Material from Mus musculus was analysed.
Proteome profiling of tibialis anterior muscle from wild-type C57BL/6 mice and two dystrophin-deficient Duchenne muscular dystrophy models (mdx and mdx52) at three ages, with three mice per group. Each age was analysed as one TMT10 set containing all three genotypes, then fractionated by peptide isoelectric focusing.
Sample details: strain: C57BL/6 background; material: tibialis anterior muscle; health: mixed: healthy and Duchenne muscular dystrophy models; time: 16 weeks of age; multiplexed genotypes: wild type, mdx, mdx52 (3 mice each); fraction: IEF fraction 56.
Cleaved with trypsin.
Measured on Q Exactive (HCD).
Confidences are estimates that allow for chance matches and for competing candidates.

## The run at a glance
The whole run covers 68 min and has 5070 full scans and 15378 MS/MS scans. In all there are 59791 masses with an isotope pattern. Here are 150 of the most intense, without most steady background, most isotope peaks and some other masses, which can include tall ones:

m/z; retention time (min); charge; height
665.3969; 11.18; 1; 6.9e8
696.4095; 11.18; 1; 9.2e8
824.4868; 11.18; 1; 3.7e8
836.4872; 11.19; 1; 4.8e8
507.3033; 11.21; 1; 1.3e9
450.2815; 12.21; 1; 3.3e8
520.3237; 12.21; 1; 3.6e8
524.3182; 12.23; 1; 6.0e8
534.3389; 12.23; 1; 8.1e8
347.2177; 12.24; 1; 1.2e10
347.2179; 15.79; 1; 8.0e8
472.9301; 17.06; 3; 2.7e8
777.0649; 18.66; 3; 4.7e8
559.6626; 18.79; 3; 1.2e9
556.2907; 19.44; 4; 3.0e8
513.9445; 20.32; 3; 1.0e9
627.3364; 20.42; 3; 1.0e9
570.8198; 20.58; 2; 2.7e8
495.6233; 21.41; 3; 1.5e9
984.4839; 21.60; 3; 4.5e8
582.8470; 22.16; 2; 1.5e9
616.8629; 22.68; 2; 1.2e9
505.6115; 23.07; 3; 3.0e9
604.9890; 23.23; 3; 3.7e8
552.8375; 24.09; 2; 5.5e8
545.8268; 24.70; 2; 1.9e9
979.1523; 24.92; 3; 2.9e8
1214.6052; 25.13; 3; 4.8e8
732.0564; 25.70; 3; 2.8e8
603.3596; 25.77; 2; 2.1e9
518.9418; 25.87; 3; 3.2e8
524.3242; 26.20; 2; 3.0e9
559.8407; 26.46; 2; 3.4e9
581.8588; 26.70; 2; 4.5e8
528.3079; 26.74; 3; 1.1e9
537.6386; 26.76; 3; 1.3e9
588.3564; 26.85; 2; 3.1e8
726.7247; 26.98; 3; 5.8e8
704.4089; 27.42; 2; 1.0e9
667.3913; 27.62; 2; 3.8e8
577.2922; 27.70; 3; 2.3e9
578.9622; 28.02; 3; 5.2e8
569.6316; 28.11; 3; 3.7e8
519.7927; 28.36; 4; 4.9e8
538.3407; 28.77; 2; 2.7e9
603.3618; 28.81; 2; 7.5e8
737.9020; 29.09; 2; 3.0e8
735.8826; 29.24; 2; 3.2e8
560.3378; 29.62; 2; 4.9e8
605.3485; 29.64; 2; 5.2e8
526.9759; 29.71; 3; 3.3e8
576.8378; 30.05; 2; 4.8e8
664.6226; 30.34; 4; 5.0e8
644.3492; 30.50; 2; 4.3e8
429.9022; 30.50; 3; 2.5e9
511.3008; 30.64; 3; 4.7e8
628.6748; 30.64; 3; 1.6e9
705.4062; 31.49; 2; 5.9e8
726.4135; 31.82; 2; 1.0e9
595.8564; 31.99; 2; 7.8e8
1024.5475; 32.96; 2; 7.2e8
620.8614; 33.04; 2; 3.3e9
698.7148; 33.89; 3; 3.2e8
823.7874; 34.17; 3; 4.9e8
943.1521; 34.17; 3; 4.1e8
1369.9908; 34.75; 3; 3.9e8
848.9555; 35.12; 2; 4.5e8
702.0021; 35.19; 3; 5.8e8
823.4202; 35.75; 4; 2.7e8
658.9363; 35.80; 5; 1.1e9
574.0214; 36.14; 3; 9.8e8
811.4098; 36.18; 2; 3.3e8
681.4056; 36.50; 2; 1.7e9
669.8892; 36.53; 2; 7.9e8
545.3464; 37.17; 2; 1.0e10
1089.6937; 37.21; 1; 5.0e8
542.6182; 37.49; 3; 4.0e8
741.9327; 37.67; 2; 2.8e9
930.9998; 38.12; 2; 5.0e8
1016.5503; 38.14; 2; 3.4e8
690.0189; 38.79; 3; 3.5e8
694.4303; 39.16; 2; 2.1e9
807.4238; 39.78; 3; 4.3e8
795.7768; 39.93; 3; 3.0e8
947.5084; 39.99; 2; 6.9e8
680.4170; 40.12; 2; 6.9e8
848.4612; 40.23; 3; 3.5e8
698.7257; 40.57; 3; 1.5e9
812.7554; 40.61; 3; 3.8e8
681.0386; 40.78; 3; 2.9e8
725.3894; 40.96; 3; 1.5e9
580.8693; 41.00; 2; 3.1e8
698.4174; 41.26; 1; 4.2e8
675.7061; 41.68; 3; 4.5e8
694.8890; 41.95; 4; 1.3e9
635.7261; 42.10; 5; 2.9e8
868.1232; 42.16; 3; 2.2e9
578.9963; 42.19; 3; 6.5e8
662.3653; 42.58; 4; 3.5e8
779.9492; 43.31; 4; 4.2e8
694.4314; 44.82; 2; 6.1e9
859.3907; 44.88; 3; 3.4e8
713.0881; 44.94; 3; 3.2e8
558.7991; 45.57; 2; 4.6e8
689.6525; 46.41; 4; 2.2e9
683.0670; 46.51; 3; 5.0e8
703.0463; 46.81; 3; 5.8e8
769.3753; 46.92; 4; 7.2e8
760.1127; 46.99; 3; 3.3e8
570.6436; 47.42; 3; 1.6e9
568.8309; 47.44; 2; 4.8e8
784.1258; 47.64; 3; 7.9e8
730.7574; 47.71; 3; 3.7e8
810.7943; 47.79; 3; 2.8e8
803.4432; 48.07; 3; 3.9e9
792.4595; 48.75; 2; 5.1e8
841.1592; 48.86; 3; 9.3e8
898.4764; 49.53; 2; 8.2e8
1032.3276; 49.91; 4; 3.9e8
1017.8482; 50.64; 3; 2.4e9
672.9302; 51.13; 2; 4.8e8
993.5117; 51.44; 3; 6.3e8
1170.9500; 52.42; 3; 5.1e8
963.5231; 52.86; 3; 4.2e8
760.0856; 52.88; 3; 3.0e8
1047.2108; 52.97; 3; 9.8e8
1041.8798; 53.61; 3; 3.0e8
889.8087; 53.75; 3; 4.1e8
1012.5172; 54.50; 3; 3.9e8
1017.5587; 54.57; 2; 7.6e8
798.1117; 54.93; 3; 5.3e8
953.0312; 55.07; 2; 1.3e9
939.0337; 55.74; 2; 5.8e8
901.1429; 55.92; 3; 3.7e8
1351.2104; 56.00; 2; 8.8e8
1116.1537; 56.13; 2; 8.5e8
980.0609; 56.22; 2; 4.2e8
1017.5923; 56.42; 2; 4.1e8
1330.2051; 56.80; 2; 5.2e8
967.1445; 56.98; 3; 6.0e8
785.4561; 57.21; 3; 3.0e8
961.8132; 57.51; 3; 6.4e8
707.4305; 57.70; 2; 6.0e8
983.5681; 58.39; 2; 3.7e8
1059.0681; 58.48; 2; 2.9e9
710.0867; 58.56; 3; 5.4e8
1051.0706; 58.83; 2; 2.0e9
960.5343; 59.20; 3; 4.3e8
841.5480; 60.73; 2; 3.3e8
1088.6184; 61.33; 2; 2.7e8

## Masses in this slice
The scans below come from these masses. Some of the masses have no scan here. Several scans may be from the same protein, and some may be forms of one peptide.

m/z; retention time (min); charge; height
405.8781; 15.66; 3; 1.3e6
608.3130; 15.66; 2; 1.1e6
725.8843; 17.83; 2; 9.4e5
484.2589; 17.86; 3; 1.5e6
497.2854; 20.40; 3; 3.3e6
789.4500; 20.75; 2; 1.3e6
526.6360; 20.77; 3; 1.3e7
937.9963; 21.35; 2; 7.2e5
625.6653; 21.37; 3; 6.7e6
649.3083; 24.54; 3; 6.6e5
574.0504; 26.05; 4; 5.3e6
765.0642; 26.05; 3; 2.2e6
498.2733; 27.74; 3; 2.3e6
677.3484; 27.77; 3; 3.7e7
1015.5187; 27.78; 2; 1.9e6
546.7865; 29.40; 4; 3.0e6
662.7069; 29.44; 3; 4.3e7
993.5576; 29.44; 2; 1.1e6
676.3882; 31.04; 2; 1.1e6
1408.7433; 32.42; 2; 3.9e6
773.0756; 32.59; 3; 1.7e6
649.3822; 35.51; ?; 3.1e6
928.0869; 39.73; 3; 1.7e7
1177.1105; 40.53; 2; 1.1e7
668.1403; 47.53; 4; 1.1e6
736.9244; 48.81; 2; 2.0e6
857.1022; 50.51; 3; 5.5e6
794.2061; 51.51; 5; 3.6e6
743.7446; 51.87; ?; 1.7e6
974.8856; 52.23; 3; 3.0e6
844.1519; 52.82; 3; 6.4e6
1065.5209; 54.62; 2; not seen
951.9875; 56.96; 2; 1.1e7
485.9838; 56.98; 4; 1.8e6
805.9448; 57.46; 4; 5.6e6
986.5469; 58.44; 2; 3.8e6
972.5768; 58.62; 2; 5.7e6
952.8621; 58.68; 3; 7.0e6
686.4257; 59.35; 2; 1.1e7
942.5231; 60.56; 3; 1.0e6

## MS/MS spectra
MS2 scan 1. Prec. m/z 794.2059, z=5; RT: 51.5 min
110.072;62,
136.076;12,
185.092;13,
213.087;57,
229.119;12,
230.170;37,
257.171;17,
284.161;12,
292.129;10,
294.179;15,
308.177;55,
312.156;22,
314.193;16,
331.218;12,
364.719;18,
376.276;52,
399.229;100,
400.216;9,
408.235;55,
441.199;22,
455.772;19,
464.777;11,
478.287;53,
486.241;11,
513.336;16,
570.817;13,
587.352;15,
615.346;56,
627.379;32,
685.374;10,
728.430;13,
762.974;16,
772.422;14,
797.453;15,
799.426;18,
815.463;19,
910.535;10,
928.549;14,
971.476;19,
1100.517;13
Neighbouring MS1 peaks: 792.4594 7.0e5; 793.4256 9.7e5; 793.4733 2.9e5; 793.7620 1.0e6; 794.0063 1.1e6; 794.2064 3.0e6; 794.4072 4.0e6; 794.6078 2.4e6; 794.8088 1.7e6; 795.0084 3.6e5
Hits:
1) (tmt)-TFHLSLPDVELTSPVSSHAEYQVVEGDGDGGHK(tmt) isolated at M+1 | 90%
Explained peaks: 110.07 = imm. H, 136.08 = imm. Y, 185.09 = internal SP, 213.09 = internal PD, 229.12 = internal VE, 230.17 = whole tag, 257.17 = y2^2, 284.16 = internal SPV, 292.13 = internal YQ, 308.18 = b3^2, 312.16 = internal PDV, 314.19 = y4^2, 331.22 = b1, 364.72 = b4^2, 376.28 = y1, 399.23 = b5-18^2, 400.22 = y6^2, 408.24 = b5^2, 441.20 = internal PDVE, 455.77 = b6-18^2, 464.78 = b6^2, 478.29 = b2, 486.24 = y8^2, 513.34 = y2, 570.82 = b8^2, 587.35 = a3, 615.35 = b3, 627.38 = y4, 728.43 = b4, 797.45 = b5-18, 799.43 = y6, 815.46 = b5, 910.54 = b6-18, 928.55 = b6, 971.48 = y8, 1100.52 = y9

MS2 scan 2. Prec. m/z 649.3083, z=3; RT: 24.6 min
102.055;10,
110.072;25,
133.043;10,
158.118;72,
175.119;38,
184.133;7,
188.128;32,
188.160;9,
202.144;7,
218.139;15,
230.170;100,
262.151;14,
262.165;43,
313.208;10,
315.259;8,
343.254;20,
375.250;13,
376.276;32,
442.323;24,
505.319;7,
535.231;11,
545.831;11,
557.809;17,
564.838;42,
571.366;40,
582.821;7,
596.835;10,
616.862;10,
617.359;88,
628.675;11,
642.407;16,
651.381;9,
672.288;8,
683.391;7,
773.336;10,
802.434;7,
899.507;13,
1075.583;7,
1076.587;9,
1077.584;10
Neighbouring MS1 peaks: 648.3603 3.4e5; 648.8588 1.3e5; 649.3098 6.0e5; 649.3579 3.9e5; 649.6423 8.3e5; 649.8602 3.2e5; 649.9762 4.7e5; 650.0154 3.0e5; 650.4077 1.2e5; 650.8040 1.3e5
Hits:
1) (tmt)-LVEAC(cam)NEQTHNMDR | 99%
Explained peaks: 102.06 = imm. E, 110.07 = imm. H, 133.04 = imm. C(cam), 175.12 = y1, 230.17 = whole tag, 315.26 = a1, 343.25 = b1, 442.32 = b2, 535.23 = y4, 571.37 = b3, 642.41 = b4, 672.29 = y5, 773.34 = y6, 802.43 = b5

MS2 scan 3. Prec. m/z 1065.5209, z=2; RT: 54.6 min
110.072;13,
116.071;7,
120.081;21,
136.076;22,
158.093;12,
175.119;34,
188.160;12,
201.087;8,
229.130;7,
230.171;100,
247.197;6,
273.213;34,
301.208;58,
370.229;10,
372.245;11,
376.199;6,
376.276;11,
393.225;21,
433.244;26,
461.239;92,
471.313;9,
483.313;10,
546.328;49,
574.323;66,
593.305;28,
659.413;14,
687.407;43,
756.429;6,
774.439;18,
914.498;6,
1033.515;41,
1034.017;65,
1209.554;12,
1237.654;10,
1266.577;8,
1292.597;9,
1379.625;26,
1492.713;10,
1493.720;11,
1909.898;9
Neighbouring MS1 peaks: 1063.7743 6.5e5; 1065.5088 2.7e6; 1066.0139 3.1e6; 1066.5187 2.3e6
Hits:
1) (tmt)-AC(cam)LISM(ox)GYD(-h2o)LGEAEFAR | 70%
2) (tmt)-AC(cam)LISM(ox)GYDLGE(-h2o)AEFAR | 10%
3) other | 20%
Same sequence; the site is what is uncertain.
Explained peaks under the best match: 120.08 = imm. F, 136.08 = imm. Y, 158.09 = y1-17, 175.12 = y1, 201.09 = internal EA, 229.13 = y2-17, 230.17 = whole tag, 273.21 = a1, 301.21 = b1, 376.20 = y3-17, 393.23 = y3, 433.24 = a2, 461.24 = b2, 546.33 = a3, 574.32 = b3, 593.31 = y5, 659.41 = a4, 687.41 = b4, 756.43 = b5-18, 774.44 = b5, 914.50 = b7-64, 1033.52 = p-64^2, 1034.02 = p-64^2 13C, 1209.55 = y11, 1292.60 = y12-64, 1379.63 = y13-64, 1492.71 = y14-64, 1493.72 = y14-64 13C

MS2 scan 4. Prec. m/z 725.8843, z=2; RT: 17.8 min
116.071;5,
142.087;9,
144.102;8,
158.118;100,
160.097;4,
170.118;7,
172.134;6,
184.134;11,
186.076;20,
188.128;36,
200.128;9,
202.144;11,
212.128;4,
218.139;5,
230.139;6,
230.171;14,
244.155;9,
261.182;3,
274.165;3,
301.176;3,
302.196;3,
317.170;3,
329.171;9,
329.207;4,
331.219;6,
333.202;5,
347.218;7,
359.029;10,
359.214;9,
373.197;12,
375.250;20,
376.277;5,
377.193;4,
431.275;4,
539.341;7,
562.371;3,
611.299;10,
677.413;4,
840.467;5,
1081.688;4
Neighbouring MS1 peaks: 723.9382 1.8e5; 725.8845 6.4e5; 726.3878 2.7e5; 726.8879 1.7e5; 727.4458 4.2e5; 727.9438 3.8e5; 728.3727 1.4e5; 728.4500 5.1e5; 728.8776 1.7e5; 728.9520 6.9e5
Hits:
1) (tmt)-EHDTAEYK(tmt) | 90%
Explained peaks: 230.17 = whole tag, 331.22 = a1, 359.21 = b1, 376.28 = y1, 539.34 = y2, 611.30 = b3, 840.47 = y5

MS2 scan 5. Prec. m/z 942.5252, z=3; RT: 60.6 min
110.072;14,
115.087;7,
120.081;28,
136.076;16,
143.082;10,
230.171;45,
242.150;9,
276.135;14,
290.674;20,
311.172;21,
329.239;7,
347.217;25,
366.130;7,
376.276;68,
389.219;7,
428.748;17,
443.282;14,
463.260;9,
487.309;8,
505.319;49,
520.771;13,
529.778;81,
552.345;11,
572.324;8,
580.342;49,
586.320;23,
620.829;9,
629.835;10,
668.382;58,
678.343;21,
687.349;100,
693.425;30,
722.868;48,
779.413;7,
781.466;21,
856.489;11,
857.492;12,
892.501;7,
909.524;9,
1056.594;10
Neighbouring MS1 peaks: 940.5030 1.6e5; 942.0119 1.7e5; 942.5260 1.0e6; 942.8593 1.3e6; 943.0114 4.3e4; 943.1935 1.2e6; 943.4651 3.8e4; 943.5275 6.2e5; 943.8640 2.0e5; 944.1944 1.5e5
Hits:
1) (tmt)-VNHLYSDLSDALVIFQLYEK(tmt) | 99%
Explained peaks: 110.07 = imm. H, 120.08 = imm. F, 136.08 = imm. Y, 230.17 = whole tag, 242.15 = internal QL, 276.14 = internal FQ, 290.67 = b3^2, 329.24 = b1, 347.22 = b4^2, 366.13 = internal YSD, 376.28 = y1, 389.22 = internal IFQ, 428.75 = b5^2, 443.28 = b2, 463.26 = b6-18^2, 487.31 = y2-18, 505.32 = y2, 520.77 = b7-18^2, 529.78 = b7^2, 552.35 = a3, 580.34 = b3, 586.32 = b8^2, 620.83 = b9-18^2, 629.84 = b9^2, 668.38 = y3, 678.34 = b10-18^2, 687.35 = b10^2, 693.43 = b4, 722.87 = b11^2, 779.41 = b12^2, 781.47 = y4, 856.49 = b5, 892.50 = y5-17, 909.52 = y5, 1056.59 = y6

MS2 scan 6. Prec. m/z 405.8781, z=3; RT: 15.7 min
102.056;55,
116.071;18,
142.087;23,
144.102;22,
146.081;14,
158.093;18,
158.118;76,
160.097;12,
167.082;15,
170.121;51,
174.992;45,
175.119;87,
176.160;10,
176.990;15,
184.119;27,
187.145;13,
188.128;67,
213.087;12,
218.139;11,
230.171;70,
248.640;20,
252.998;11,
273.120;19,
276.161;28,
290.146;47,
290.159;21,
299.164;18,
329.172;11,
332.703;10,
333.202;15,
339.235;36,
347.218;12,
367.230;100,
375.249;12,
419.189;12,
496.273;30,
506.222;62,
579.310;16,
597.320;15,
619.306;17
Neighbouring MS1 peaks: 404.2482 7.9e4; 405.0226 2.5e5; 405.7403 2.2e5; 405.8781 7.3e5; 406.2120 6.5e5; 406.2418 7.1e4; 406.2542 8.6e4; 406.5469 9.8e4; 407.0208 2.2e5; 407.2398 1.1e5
Hits:
1) (tmt)-HETLSEDR | 99%
Explained peaks: 102.06 = imm. E, 158.09 = y1-17, 175.12 = y1, 184.12 = b1^2, 230.17 = whole tag, 248.64 = b2^2, 273.12 = y2-17, 290.15 = y2, 290.16 = b3-18^2, 299.16 = b3^2, 339.24 = a1, 367.23 = b1, 419.19 = y3, 496.27 = b2, 506.22 = y4, 579.31 = b3-18, 597.32 = b3, 619.31 = y5

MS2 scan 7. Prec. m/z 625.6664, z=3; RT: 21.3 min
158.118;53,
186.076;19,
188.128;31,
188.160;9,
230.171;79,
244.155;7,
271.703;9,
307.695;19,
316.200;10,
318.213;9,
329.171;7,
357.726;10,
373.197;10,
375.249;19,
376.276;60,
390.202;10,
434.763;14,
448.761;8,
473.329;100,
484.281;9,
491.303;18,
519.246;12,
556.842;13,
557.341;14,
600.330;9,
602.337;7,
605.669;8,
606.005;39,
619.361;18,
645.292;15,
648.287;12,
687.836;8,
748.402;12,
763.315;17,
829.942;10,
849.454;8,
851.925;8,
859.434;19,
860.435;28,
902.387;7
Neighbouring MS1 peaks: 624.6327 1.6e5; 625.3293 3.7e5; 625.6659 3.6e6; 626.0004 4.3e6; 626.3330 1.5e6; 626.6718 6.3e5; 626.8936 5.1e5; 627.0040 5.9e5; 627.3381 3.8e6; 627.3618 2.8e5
Hits:
1) (tmt)-C(cam)EEDRQQNIPK(tmt) | 99%
Explained peaks: 230.17 = whole tag, 376.28 = y1, 390.20 = b1, 473.33 = y2, 519.25 = b2, 556.84 = y7^2, 557.34 = y7^2 13C, 645.29 = b8^2, 648.29 = b3, 763.32 = b4, 902.39 = b5-17

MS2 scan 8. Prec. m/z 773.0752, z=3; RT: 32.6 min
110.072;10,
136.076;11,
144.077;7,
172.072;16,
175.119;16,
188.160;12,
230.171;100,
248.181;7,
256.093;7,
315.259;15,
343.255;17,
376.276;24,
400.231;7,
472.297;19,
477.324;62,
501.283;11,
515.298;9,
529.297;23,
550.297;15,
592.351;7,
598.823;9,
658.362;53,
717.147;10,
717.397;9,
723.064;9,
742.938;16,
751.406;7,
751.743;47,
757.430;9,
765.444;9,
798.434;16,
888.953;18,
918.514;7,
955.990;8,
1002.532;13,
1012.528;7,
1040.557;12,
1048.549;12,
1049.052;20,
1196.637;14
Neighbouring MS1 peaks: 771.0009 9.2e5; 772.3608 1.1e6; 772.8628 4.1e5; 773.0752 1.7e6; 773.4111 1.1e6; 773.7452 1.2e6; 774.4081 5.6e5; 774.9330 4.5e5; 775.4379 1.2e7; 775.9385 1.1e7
Hits:
1) (tmt)-LEADVSGTPPPTMEWTK(tmt) | 75%
2) other | 25%
Explained peaks: 230.17 = whole tag, 315.26 = a1, 343.26 = b1, 376.28 = y1, 472.30 = b2, 477.32 = y2, 658.36 = b4, 757.43 = b5, 1002.53 = b8, 1196.64 = b10

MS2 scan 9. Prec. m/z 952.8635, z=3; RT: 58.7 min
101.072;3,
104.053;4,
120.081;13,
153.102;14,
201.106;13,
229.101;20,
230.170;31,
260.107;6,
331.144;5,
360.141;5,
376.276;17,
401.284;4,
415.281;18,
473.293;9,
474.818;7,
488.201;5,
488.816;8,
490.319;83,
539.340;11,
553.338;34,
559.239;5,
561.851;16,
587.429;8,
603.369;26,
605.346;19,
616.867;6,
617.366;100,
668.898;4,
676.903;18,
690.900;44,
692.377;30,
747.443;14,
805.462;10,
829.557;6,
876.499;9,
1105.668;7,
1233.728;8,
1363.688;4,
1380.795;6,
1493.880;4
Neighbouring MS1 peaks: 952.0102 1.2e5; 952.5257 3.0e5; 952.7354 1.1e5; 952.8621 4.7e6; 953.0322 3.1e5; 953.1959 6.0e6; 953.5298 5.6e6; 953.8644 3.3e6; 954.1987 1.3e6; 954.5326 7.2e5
Hits:
1) (tmt)-K(tmt)IEFEQFLPMMQAISN(deam)NK(tmt) | 99%
Explained peaks: 101.07 = imm. Q, 104.05 = imm. M, 120.08 = imm. F, 201.11 = internal PM-28, 229.10 = internal PM, 230.17 = whole tag, 260.11 = internal MQ, 331.14 = internal MQA, 360.14 = internal PMM, 376.28 = y1, 415.28 = b3^2, 473.29 = y2-17, 488.20 = internal PMMQ, 488.82 = b4^2, 490.32 = y2, 553.34 = b5^2, 559.24 = internal PMMQA, 587.43 = b1, 605.35 = y3, 617.37 = b6^2, 690.90 = b7^2, 692.38 = y4, 747.44 = b8^2, 805.46 = y5, 829.56 = b3, 876.50 = y6, 1105.67 = b5, 1233.73 = b6, 1363.69 = y10, 1380.80 = b7, 1493.88 = b8

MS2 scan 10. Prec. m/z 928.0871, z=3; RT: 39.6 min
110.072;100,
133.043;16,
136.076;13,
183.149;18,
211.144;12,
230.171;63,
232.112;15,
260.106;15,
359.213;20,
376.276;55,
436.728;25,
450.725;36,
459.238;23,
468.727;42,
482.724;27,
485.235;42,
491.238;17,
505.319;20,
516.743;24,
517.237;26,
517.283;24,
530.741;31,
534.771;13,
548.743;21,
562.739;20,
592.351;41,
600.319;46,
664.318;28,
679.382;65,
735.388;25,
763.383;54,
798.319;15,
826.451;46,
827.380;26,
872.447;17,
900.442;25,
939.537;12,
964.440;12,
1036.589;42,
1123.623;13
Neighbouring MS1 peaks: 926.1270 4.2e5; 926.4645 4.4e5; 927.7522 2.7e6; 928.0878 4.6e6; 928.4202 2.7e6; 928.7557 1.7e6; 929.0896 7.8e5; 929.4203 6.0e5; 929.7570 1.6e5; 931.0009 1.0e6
Hits:
1) (tmt)-ETGM(ox)YHC(cam)VC(cam)C(cam)DSPLFSSEK(tmt) isolated at M+1 | 99%
Explained peaks: 110.07 = imm. H, 133.04 = imm. C(cam), 136.08 = imm. Y, 183.15 = internal PL-28, 211.14 = internal PL, 230.17 = whole tag, 232.11 = internal C(cam)V-28, 260.11 = internal C(cam)V, 359.21 = b1, 376.28 = y1, 482.72 = b6^2, 505.32 = y2, 517.28 = b3, 562.74 = b7^2, 592.35 = y3, 600.32 = b4-64, 664.32 = b4, 679.38 = y4, 763.38 = b5-64, 826.45 = y5, 827.38 = b5, 900.44 = b6-64, 939.54 = y6, 964.44 = b6, 1036.59 = y7, 1123.62 = y8

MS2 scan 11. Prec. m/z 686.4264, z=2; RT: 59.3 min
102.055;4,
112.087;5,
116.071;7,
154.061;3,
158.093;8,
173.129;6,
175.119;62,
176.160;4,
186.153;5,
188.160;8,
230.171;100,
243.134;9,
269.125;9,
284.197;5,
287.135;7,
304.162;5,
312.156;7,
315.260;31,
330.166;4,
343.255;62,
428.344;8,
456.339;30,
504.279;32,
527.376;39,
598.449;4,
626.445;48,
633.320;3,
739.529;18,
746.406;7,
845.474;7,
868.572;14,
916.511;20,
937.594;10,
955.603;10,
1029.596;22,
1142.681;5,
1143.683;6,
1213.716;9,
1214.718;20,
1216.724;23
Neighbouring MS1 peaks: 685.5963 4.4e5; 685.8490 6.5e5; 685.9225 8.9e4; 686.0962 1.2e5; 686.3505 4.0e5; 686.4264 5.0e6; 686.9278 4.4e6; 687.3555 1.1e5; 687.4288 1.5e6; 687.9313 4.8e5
Hits:
1) (tmt)-LIAVLESIER | 99%
Explained peaks: 102.06 = imm. E, 112.09 = imm. R-17, 158.09 = y1-17, 175.12 = y1, 230.17 = whole tag, 243.13 = internal LE, 284.20 = internal IAV, 287.14 = y2-17, 304.16 = y2, 312.16 = internal LES-18, 315.26 = a1, 330.17 = internal LES, 343.26 = b1, 428.34 = a2, 456.34 = b2, 504.28 = y4, 527.38 = b3, 598.45 = a4, 626.45 = b4, 633.32 = y5, 739.53 = b5, 746.41 = y6, 845.47 = y7, 868.57 = b6, 916.51 = y8, 937.59 = b7-18, 955.60 = b7, 1029.60 = y9

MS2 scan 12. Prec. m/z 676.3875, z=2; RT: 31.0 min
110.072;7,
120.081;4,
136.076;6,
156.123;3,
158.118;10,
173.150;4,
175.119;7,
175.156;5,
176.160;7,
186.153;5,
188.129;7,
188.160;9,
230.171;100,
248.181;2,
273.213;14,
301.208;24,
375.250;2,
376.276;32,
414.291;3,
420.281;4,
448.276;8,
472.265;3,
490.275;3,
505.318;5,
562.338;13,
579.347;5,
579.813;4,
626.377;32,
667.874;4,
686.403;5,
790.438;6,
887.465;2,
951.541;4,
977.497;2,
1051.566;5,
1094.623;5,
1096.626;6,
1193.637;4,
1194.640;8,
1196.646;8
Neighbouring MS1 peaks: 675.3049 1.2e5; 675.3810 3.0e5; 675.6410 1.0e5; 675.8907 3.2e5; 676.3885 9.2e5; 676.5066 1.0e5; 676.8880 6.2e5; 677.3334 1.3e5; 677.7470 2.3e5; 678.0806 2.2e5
Hits:
1) (tmt)-AFNK(succ)GEK(tmt) | 90%
Explained peaks: 120.08 = imm. F, 230.17 = whole tag, 273.21 = a1, 301.21 = b1, 376.28 = y1, 420.28 = a2, 448.28 = b2, 505.32 = y2, 562.34 = y3, 667.87 = p-17^2, 790.44 = b4, 887.47 = y5-17, 1051.57 = y6

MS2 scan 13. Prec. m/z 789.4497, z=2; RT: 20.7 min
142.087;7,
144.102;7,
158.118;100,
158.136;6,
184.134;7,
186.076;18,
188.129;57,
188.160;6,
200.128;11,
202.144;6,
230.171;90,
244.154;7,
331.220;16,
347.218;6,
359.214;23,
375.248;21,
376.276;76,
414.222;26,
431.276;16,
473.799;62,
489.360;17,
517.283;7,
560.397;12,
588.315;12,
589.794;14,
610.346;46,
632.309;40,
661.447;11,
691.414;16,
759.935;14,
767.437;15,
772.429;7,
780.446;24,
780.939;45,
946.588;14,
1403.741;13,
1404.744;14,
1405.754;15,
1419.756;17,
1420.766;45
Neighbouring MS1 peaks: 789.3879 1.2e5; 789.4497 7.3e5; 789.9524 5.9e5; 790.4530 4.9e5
Hits:
1) (tmt)-EASDRETAIK(tmt) | 99%
Explained peaks: 230.17 = whole tag, 331.22 = a1, 359.21 = b1, 376.28 = y1, 473.80 = y6^2, 489.36 = y2, 517.28 = b3, 560.40 = y3, 610.35 = y9^2, 632.31 = b4, 661.45 = y4, 780.45 = p-18^2, 780.94 = p-17^2, 946.59 = y6

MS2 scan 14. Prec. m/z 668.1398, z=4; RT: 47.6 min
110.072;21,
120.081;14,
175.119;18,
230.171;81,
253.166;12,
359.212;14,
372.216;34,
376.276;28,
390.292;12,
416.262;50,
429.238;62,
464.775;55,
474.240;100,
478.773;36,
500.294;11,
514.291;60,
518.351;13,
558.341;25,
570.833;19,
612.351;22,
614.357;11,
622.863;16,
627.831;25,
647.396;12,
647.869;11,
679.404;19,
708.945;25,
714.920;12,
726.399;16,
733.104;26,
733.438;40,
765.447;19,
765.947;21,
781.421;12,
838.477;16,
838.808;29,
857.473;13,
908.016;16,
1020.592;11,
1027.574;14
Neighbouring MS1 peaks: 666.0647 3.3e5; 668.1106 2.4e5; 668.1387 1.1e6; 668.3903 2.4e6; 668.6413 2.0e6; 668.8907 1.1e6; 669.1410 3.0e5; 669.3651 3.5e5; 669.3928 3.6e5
Hits:
1) (tmt)-REVENVAITALEGLK(tmt)GDLAGR | 99%
Explained peaks: 175.12 = y1, 230.17 = whole tag, 372.22 = b4^2, 416.26 = y4, 429.24 = b5^2, 464.78 = y7-17^2, 478.77 = b6^2, 514.29 = b7^2, 558.34 = y9^2, 570.83 = b8^2, 612.35 = b9-18^2, 622.86 = y10^2, 647.87 = b10-18^2, 679.40 = y11^2, 714.92 = y12^2, 726.40 = b4-17, 765.45 = y13^2, 765.95 = y13^2 13C, 857.47 = b5, 1027.57 = b7

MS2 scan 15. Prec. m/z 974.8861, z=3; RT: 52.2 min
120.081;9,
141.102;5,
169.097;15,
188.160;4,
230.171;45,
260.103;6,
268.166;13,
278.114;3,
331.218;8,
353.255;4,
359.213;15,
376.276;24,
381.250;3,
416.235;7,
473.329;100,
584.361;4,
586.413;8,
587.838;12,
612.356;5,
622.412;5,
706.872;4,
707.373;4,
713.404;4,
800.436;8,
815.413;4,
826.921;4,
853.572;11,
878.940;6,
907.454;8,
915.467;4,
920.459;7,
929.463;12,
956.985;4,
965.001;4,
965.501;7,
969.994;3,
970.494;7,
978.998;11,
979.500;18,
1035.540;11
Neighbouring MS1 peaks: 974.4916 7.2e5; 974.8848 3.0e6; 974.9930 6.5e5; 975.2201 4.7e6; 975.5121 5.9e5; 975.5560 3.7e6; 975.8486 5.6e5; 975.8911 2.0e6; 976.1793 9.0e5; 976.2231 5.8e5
Hits:
1) (tmt)-EGPVTSPPFRDSEQTVIPAVIPK(tmt) | 99%
Explained peaks: 120.08 = imm. F, 141.10 = internal PA-28, 169.10 = internal PA, 230.17 = whole tag, 268.17 = internal PAV, 331.22 = a1, 359.21 = b1, 376.28 = y1, 381.25 = internal VIPA, 416.24 = b2, 473.33 = y2, 584.36 = a4, 586.41 = y3, 612.36 = b4, 706.87 = b11^2, 707.37 = b11^2 13C, 713.40 = b5, 800.44 = b6, 853.57 = y6, 878.94 = b14^2, 920.46 = b15-18^2, 929.46 = b15^2, 969.99 = b16-18^2, 970.49 = b16-17^2, 979.00 = b16^2, 979.50 = b16^2 13C, 1035.54 = b17^2

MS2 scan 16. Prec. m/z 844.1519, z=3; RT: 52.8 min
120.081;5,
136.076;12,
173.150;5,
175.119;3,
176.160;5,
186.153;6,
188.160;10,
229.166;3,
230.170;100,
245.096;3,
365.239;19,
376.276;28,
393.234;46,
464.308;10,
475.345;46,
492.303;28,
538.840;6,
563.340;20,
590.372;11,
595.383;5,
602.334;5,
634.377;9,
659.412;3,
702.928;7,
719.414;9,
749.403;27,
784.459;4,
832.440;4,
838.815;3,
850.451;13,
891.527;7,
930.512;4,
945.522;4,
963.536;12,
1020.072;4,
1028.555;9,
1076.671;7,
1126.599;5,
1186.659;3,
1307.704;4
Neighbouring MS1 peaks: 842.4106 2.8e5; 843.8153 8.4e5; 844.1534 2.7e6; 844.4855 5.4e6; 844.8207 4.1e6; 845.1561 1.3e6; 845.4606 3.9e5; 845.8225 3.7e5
Hits:
1) (tmt)-YVAADTLYSQIK(tmt)EDVK(tmt) | 99%
Explained peaks: 136.08 = imm. Y, 230.17 = whole tag, 365.24 = a1, 376.28 = y1, 393.23 = b1, 464.31 = a2, 475.35 = y2, 492.30 = b2, 538.84 = y5^2, 563.34 = b3, 590.37 = y3, 595.38 = y6^2, 602.33 = internal K(tmt)ED, 634.38 = b4, 659.41 = y7^2, 702.93 = y8^2, 719.41 = y4, 749.40 = b5, 784.46 = y9^2, 832.44 = b6-18, 850.45 = b6, 891.53 = y11^2, 945.52 = b7-18, 963.54 = b7, 1020.07 = y14^2, 1028.56 = b14^2, 1076.67 = y5, 1126.60 = b8

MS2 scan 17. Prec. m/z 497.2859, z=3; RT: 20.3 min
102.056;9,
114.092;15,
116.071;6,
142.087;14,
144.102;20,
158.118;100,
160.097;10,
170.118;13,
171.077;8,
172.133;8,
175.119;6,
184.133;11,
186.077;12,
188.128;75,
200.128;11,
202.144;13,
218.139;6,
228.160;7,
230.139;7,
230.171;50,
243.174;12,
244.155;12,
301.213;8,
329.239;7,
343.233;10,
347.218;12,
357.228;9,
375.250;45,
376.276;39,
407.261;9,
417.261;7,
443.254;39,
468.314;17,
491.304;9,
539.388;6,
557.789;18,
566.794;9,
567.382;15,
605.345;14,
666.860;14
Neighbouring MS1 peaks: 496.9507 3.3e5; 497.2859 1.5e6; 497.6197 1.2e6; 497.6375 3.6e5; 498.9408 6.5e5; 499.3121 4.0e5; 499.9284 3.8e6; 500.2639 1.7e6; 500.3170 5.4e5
Hits:
1) (tmt)-VRVEGDNDK(tmt) | 99%
Explained peaks: 102.06 = imm. E, 230.17 = whole tag, 243.17 = b2^2, 329.24 = b1, 357.23 = b4^2, 376.28 = y1, 443.25 = b6^2, 468.31 = b2-17, 491.30 = y2, 557.79 = b8^2, 567.38 = b3-17, 605.35 = y3

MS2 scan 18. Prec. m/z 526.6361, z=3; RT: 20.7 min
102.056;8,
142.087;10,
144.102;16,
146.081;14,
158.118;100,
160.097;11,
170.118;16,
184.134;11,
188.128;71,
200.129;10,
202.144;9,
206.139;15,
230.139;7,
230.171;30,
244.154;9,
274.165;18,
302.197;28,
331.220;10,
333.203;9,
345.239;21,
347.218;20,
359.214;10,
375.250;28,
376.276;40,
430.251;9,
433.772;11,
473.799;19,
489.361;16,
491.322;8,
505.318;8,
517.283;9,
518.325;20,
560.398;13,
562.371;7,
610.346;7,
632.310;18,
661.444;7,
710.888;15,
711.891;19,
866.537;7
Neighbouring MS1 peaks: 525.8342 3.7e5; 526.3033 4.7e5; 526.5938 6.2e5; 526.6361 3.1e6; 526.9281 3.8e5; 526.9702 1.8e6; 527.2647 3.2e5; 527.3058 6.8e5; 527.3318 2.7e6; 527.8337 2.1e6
The same neutral mass as scan 13, in a different charge state and at about the same time. Shared peaks include scan 13's b3, b4, y1, y2, y3, y4, y6^2 and y9^2.
Hits:
1) (tmt)-EASDRETAIK(tmt) | 99%
Explained peaks: 102.06 = imm. E, 230.17 = whole tag, 359.21 = b1, 376.28 = y1, 430.25 = b2, 473.80 = y6^2, 489.36 = y2, 517.28 = b3, 560.40 = y3, 610.35 = y9^2, 632.31 = b4, 661.44 = y4

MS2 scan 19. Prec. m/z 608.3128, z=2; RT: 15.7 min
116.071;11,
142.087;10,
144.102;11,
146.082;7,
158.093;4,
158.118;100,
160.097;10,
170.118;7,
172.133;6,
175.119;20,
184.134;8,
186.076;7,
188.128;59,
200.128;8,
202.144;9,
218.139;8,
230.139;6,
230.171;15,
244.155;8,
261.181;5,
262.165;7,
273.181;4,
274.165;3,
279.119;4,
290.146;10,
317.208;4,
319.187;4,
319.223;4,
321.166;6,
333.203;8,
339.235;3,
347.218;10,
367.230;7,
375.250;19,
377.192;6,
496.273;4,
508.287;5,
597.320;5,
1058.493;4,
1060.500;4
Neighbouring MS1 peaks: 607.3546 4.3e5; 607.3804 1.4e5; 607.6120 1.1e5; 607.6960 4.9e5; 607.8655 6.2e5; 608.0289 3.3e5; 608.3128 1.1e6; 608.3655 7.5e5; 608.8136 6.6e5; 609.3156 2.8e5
Same neutral mass as scan 6, at another charge and at about the same time. Shared peaks include scan 6's b1, b2, b3, y1 and y2.
Hits:
1) (tmt)-HETLSEDR | 90%
Explained peaks: 158.09 = y1-17, 175.12 = y1, 230.17 = whole tag, 290.15 = y2, 339.24 = a1, 367.23 = b1, 496.27 = b2, 597.32 = b3

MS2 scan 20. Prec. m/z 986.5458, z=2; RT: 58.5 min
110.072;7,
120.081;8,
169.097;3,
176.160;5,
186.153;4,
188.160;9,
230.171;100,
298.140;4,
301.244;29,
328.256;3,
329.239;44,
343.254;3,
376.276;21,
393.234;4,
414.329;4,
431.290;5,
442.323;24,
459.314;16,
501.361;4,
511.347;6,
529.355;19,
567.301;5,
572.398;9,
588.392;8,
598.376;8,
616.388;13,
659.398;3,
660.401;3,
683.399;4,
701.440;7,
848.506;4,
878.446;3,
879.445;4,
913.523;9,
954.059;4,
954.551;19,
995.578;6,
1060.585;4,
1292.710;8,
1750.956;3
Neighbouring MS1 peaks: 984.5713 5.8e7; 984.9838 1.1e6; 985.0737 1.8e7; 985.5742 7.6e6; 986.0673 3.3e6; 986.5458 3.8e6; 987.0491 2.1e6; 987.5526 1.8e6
Hits:
1) (tmt)-VLSSPAEFFELM(ox)K(tmt) | 99%
Explained peaks: 120.08 = imm. F, 169.10 = internal PA, 230.17 = whole tag, 298.14 = internal PAE, 301.24 = a1, 329.24 = b1, 376.28 = y1, 414.33 = a2, 442.32 = b2, 459.31 = y2-64, 501.36 = a3, 511.35 = b3-18, 529.36 = b3, 572.40 = y3-64, 588.39 = a4, 598.38 = b4-18, 616.39 = b4, 701.44 = y4-64, 848.51 = y5-64, 913.52 = b7, 954.55 = p-64^2, 995.58 = y6-64, 1060.59 = b8, 1292.71 = y9-64

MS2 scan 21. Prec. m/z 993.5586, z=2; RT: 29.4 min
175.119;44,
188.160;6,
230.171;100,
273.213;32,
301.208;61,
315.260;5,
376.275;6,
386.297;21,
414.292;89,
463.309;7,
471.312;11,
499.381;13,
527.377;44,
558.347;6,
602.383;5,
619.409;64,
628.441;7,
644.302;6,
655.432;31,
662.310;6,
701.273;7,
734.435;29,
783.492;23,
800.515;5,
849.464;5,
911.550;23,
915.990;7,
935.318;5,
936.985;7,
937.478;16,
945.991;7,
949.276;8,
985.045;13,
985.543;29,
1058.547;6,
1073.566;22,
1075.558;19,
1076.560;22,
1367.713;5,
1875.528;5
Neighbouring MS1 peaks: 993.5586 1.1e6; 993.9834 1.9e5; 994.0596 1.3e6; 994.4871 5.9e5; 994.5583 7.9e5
Hits:
1) (tmt)-ALLQQQPEDDSK(tmt)R | 99%
Explained peaks: 175.12 = y1, 230.17 = whole tag, 273.21 = a1, 301.21 = b1, 386.30 = a2, 414.29 = b2, 499.38 = a3, 527.38 = b3, 602.38 = y3-17, 619.41 = y3, 655.43 = b4, 734.44 = y4, 783.49 = b5, 849.46 = y5, 911.55 = b6, 985.05 = p-17^2, 985.54 = p-17^2 13C, 1075.56 = y7, 1076.56 = y7 13C, 1367.71 = b10

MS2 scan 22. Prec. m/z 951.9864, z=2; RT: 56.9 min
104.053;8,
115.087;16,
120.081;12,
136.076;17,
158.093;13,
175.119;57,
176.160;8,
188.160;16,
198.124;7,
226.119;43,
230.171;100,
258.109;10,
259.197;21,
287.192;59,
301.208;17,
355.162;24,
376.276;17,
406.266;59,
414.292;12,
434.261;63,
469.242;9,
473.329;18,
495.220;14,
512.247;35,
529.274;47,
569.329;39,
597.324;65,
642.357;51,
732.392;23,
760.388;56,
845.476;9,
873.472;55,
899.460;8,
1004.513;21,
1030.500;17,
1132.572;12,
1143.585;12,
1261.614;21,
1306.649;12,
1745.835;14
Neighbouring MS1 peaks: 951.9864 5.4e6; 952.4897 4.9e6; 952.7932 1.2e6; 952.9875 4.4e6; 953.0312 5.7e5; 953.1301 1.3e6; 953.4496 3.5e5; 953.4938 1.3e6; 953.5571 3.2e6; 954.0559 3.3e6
Hits:
1) (tmt)-GFYYLMQELPQER | 99%
Explained peaks: 104.05 = imm. M, 120.08 = imm. F, 136.08 = imm. Y, 158.09 = y1-17, 175.12 = y1, 198.12 = internal PQ-28, 226.12 = internal PQ, 230.17 = whole tag, 258.11 = internal QE, 259.20 = a1, 287.19 = b1, 355.16 = internal PQE, 406.27 = a2, 434.26 = b2, 512.25 = y4-17, 529.27 = y4, 569.33 = a3, 597.32 = b3, 642.36 = y5, 732.39 = a4, 760.39 = b4, 845.48 = a5, 873.47 = b5, 899.46 = y7, 1004.51 = b6, 1030.50 = y8, 1132.57 = b7, 1143.59 = y9, 1261.61 = b8, 1306.65 = y10

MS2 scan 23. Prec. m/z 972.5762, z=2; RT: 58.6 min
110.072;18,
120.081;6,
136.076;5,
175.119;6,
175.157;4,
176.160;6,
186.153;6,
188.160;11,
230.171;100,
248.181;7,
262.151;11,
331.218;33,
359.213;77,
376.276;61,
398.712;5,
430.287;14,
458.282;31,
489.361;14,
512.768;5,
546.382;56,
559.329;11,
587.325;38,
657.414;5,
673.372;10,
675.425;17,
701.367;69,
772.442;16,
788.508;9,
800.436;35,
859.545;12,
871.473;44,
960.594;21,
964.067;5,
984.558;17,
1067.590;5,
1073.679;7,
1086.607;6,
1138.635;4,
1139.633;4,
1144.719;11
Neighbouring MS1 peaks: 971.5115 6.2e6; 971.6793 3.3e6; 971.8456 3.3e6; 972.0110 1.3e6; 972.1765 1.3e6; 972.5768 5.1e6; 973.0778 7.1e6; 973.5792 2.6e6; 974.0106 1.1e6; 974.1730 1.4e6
Hits:
1) (tmt)-EVENVAITALEGLK(tmt) | 99%
Explained peaks: 230.17 = whole tag, 331.22 = a1, 359.21 = b1, 376.28 = y1, 430.29 = a2, 458.28 = b2, 489.36 = y2, 546.38 = y3, 559.33 = a3, 587.33 = b3, 657.41 = y4-18, 673.37 = a4, 675.43 = y4, 701.37 = b4, 772.44 = a5, 788.51 = y5, 800.44 = b5, 859.55 = y6, 871.47 = b6, 960.59 = y7, 964.07 = p-17^2, 984.56 = b7, 1067.59 = b8-18, 1073.68 = y8, 1138.64 = b9-18, 1139.63 = b9-18 13C, 1144.72 = y9

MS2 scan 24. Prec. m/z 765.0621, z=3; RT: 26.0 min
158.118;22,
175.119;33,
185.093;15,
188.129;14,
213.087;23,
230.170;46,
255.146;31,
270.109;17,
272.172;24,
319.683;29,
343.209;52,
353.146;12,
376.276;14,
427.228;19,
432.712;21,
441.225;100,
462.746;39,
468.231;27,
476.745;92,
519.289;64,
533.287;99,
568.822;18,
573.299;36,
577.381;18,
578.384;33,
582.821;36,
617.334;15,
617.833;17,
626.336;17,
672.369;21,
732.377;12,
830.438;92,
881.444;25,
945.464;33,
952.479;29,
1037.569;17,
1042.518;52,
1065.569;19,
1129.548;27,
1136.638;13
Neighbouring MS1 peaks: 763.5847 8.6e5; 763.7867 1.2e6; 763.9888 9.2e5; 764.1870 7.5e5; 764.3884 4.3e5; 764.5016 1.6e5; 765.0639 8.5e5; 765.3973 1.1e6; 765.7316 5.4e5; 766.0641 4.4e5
Hits:
1) (tmt)-HRDGGEALVSPDGTVTEAPR | 99%
Explained peaks: 175.12 = y1, 185.09 = internal SP, 213.09 = internal PD, 230.17 = whole tag, 255.15 = y2-17, 270.11 = internal PDG, 272.17 = y2, 319.68 = b3^2, 343.21 = y3, 432.71 = b6-17^2, 441.23 = b6^2, 468.23 = b7-17^2, 476.75 = b7^2, 533.29 = b8^2, 573.30 = y5, 582.82 = b9^2, 617.33 = b10-18^2, 617.83 = b10-18^2 13C, 626.34 = b10^2, 672.37 = y6, 732.38 = b12^2, 830.44 = y8, 881.44 = b6, 945.46 = y9, 952.48 = b7, 1037.57 = a8, 1042.52 = y10, 1065.57 = b8, 1129.55 = y11

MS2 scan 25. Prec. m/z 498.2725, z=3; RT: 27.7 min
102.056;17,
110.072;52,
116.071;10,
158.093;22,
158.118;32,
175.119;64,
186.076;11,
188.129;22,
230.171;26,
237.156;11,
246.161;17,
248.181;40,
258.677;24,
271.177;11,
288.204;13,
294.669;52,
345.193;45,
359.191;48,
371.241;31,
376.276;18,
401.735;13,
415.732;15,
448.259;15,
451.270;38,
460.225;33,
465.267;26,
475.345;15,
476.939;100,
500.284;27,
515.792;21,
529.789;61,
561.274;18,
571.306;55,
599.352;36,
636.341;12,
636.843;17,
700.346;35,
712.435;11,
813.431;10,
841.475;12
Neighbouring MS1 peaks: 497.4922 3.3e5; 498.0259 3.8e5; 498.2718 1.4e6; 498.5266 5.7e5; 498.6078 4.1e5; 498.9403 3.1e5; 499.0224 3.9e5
Hits:
1) (tmt)-SRDEIVEM(ox)IR | 99%
Explained peaks: 102.06 = imm. E, 158.09 = y1-17, 175.12 = y1, 230.17 = whole tag, 237.16 = b2^2, 271.18 = y2-17, 288.20 = y2, 294.67 = b3^2, 359.19 = b4^2, 371.24 = y3-64, 415.73 = b5^2, 465.27 = b6^2, 476.94 = p-64^3, 500.28 = y4-64, 529.79 = b7^2, 571.31 = b3-17, 599.35 = y5-64, 700.35 = b4-17, 712.44 = y6-64, 813.43 = b5-17, 841.48 = y7-64

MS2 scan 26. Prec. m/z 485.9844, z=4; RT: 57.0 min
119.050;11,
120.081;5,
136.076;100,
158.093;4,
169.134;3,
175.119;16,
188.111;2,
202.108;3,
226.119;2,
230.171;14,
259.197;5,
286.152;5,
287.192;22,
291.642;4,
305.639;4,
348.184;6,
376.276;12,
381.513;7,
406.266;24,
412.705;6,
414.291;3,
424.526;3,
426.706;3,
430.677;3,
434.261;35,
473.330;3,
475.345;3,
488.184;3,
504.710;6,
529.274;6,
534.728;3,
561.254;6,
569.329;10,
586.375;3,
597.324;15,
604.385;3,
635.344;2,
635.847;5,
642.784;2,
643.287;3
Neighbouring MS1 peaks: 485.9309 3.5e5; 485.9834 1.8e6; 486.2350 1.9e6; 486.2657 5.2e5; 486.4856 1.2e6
Relative to scan 22, the neutral mass is about 37.95 Da heavier. Shared peaks include that scan's b1, b2, b3, y1 and y4.
Hits:
1) (tmt)-GFYYLMQELPQER and a calcium ion in place of two protons (+37.947 Da), position not fixed by the fragments | 90%
Explained peaks: 120.08 = imm. F, 136.08 = imm. Y, 158.09 = y1-17, 175.12 = y1, 226.12 = internal PQ, 230.17 = whole tag, 259.20 = a1, 286.15 = y2-18, 287.19 = b1, 406.27 = a2, 434.26 = b2, 529.27 = y4, 534.73 = y8^2, 569.33 = a3, 597.32 = b3

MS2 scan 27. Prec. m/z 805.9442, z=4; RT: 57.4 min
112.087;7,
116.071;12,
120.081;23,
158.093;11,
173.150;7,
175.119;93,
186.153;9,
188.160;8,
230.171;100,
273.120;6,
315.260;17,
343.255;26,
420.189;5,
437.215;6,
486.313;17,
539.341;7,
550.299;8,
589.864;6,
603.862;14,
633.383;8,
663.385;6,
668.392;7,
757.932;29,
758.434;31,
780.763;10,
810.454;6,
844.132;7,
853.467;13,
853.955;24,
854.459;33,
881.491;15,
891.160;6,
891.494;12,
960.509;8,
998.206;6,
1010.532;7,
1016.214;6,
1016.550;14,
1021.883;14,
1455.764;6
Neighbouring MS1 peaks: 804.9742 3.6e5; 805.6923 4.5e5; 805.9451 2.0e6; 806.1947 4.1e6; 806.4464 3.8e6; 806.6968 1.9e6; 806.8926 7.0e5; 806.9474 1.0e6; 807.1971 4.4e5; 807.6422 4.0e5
Hits:
1) (tmt)-IE(me)FSK(tmt)EQQEDFK(tmt)EAFLLFDR | 90%
Explained peaks: 112.09 = imm. R-17, 120.08 = imm. F, 158.09 = y1-17, 175.12 = y1, 230.17 = whole tag, 273.12 = y2-17, 315.26 = a1, 343.26 = b1, 420.19 = y3-17, 437.22 = y3, 486.31 = b2, 539.34 = b5^2, 550.30 = y4, 603.86 = b6^2, 633.38 = b3, 663.39 = y5, 757.93 = y10^2, 758.43 = y10^2 13C, 780.76 = b13^3, 810.45 = y6, 853.47 = b15^3, 853.96 = b10^2, 854.46 = b10^2 13C, 881.49 = y7, 891.16 = b16^3, 891.49 = b16^3 13C, 1010.53 = y8, 1016.21 = b19^3, 1016.55 = b19^3 13C

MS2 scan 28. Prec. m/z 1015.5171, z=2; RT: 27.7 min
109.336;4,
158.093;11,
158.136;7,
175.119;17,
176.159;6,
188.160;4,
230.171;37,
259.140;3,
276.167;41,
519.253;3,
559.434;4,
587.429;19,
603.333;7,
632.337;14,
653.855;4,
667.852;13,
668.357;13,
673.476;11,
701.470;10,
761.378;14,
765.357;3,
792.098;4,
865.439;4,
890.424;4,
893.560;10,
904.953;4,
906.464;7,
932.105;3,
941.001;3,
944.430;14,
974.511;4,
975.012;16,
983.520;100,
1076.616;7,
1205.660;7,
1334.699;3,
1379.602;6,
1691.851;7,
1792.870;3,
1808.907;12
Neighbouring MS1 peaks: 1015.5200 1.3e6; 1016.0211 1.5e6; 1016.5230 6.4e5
Hits:
1) (tmt)-K(tmt)NM(ox)YEEEINETR | 99%
Explained peaks: 158.09 = y1-17, 175.12 = y1, 230.17 = whole tag, 259.14 = y2-17, 276.17 = y2, 519.25 = y4, 559.43 = a1, 587.43 = b1, 632.34 = y5, 673.48 = a2, 701.47 = b2, 761.38 = y6, 890.42 = y7, 983.52 = p-64^2, 1076.62 = b5-64, 1205.66 = b6-64, 1334.70 = b7-64, 1379.60 = y11-64

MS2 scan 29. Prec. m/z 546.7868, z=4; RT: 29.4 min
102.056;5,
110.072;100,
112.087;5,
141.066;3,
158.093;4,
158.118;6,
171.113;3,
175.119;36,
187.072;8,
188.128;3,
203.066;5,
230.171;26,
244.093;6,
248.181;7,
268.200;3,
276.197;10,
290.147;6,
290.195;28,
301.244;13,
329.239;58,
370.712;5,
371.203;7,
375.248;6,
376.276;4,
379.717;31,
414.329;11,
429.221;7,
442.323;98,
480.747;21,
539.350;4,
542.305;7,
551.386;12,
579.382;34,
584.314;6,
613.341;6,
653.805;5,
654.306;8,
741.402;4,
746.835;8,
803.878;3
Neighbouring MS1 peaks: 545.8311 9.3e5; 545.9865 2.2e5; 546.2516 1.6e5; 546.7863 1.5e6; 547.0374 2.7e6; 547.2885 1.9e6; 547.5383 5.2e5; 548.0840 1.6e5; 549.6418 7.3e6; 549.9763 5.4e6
Hits:
1) (tmt)-VIHLGEGSSDSDQAIRDR | 99%
Explained peaks: 102.06 = imm. E, 110.07 = imm. H, 112.09 = imm. R-17, 158.09 = y1-17, 171.11 = internal LG, 175.12 = y1, 187.07 = internal GE, 203.07 = internal SD, 230.17 = whole tag, 244.09 = internal DQ, 290.15 = y2, 290.20 = b3^2, 301.24 = a1, 329.24 = b1, 370.71 = y6-18^2, 371.20 = y6-17^2, 375.25 = b5^2, 379.72 = y6^2, 414.33 = a2, 429.22 = y3-17, 442.32 = b2, 480.75 = y8^2, 542.31 = y4-17, 551.39 = a3, 579.38 = b3, 613.34 = y5-17, 653.81 = y12^2, 654.31 = y12^2 13C, 741.40 = y6-17, 746.84 = y14^2

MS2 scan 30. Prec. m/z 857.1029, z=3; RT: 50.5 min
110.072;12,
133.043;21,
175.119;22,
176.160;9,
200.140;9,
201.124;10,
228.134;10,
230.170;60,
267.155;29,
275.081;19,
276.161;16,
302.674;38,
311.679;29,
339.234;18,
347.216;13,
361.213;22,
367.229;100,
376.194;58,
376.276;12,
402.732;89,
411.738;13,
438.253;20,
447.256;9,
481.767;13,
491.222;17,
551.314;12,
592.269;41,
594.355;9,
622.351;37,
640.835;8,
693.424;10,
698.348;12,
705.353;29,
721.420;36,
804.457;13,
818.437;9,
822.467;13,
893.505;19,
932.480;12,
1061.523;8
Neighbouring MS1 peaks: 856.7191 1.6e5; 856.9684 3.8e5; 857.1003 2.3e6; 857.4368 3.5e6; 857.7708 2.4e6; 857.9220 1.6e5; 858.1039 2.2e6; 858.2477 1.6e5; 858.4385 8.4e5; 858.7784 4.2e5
Hits:
1) (tmt)-HPSAVTAC(cam)NLDLENLITDSNR | 99%
Explained peaks: 110.07 = imm. H, 133.04 = imm. C(cam), 175.12 = y1, 200.14 = internal NL-28, 201.12 = internal VT, 228.13 = internal NL, 230.17 = whole tag, 267.16 = b3-18^2, 275.08 = internal C(cam)N, 276.16 = b3^2, 302.67 = b4-18^2, 311.68 = b4^2, 339.23 = a1, 361.21 = b5^2, 367.23 = b1, 376.19 = y3, 402.73 = b6-18^2, 411.74 = b6^2, 438.25 = b7-18^2, 447.26 = b7^2, 491.22 = y4, 551.31 = b3, 592.27 = y5, 594.36 = a4, 622.35 = b4, 640.84 = b10^2, 693.42 = a5, 698.35 = b11^2, 705.35 = y6, 721.42 = b5, 804.46 = b6-18, 818.44 = y7, 822.47 = b6, 893.51 = b7, 932.48 = y8, 1061.52 = y9

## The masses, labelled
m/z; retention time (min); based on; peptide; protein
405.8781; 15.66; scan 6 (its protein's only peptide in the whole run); (tmt)-HETLSEDR; Mapk12 (rests on one peptide)
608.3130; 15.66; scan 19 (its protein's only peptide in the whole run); (tmt)-HETLSEDR; Mapk12 (rests on one peptide)
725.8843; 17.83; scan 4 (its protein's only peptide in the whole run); (tmt)-EHDTAEYK(tmt); Ptpn6 (rests on one peptide)
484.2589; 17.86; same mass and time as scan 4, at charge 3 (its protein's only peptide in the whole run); (tmt)-EHDTAEYK(tmt); Ptpn6 (rests on one peptide)
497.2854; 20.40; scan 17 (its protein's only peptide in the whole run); (tmt)-VRVEGDNDK(tmt); Fxr2 (rests on one peptide)
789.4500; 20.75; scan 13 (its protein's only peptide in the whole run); (tmt)-EASDRETAIK(tmt); Deptor (rests on one peptide)
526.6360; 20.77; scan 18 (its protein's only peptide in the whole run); (tmt)-EASDRETAIK(tmt); Deptor (rests on one peptide)
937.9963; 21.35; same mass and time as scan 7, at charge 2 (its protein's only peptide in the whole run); (tmt)-C(cam)EEDRQQNIPK(tmt); Cfi (rests on one peptide)
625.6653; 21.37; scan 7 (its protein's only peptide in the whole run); (tmt)-C(cam)EEDRQQNIPK(tmt); Cfi (rests on one peptide)
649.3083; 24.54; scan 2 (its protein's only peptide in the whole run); (tmt)-LVEAC(cam)NEQTHNMDR; Mtmr9 (rests on one peptide)
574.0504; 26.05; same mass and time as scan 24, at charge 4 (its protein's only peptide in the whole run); (tmt)-HRDGGEALVSPDGTVTEAPR; Ahcyl2 (rests on one peptide)
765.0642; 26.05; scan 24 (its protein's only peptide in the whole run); (tmt)-HRDGGEALVSPDGTVTEAPR; Ahcyl2 (rests on one peptide)
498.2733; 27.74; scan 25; (tmt)-SRDEIVEM(ox)IR; Myo18a
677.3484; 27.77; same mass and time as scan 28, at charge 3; (tmt)-K(tmt)NM(ox)YEEEINETR; Lmnb1
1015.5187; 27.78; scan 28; (tmt)-K(tmt)NM(ox)YEEEINETR; Lmnb1
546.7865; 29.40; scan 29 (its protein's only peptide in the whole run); (tmt)-VIHLGEGSSDSDQAIRDR; Fam234a (rests on one peptide)
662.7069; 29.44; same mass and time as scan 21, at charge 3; (tmt)-ALLQQQPEDDSK(tmt)R; Srp68
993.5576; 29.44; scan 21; (tmt)-ALLQQQPEDDSK(tmt)R; Srp68
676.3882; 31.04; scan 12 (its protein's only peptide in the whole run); (tmt)-AFNK(succ)GEK(tmt); Itgb1 (rests on one peptide)
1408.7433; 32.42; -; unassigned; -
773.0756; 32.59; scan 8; (tmt)-LEADVSGTPPPTMEWTK(tmt) (uncertain); -
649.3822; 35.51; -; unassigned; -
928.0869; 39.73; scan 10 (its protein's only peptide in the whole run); (tmt)-ETGM(ox)YHC(cam)VC(cam)C(cam)DSPLFSSEK(tmt) isolated at M+1; Msrb2 (rests on one peptide)
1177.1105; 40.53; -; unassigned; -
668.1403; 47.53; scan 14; (tmt)-REVENVAITALEGLK(tmt)GDLAGR; Ckmt2
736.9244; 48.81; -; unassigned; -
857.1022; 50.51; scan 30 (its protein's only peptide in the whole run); (tmt)-HPSAVTAC(cam)NLDLENLITDSNR; Copg2 (rests on one peptide)
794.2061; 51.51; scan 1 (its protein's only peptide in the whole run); (tmt)-TFHLSLPDVELTSPVSSHAEYQVVEGDGDGGHK(tmt) isolated at M+1; Prx (rests on one peptide)
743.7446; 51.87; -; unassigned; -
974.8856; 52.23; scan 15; (tmt)-EGPVTSPPFRDSEQTVIPAVIPK(tmt); Wnk1
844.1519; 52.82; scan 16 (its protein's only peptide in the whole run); (tmt)-YVAADTLYSQIK(tmt)EDVK(tmt); Dst (rests on one peptide)
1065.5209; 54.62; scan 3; (tmt)-AC(cam)LISM(ox)GYD(-h2o)LGEAEFAR (site uncertain); Actn2
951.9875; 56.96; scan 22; (tmt)-GFYYLMQELPQER; Acadl
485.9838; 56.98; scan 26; (tmt)-GFYYLMQELPQER with a calcium ion in place of two protons (+37.947 Da) (unlocalised); Acadl
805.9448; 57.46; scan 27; (tmt)-IE(me)FSK(tmt)EQQEDFK(tmt)EAFLLFDR; Myl1
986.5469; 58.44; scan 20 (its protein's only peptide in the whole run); (tmt)-VLSSPAEFFELM(ox)K(tmt); Pgs1 (rests on one peptide)
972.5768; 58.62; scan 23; (tmt)-EVENVAITALEGLK(tmt); Ckmt2
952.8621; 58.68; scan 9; (tmt)-K(tmt)IEFEQFLPMMQAISN(deam)NK(tmt); Myl1
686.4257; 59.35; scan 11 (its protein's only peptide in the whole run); (tmt)-LIAVLESIER; Hectd1 (rests on one peptide)
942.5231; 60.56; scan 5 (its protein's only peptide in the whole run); (tmt)-VNHLYSDLSDALVIFQLYEK(tmt); Lcp1 (rests on one peptide)

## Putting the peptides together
- Scans 9 and 27: 2 peptides of Myosin light chain 1/3, skeletal muscle isoform (Myl1, P05977). These scans cover residues 39-58 and 101-118 of its 188 residues.
- Scans 14 and 23: 2 peptides of Creatine kinase S-type, mitochondrial (Ckmt2, Q6P8J7). These scans cover residues 186-206 of its 419 residues.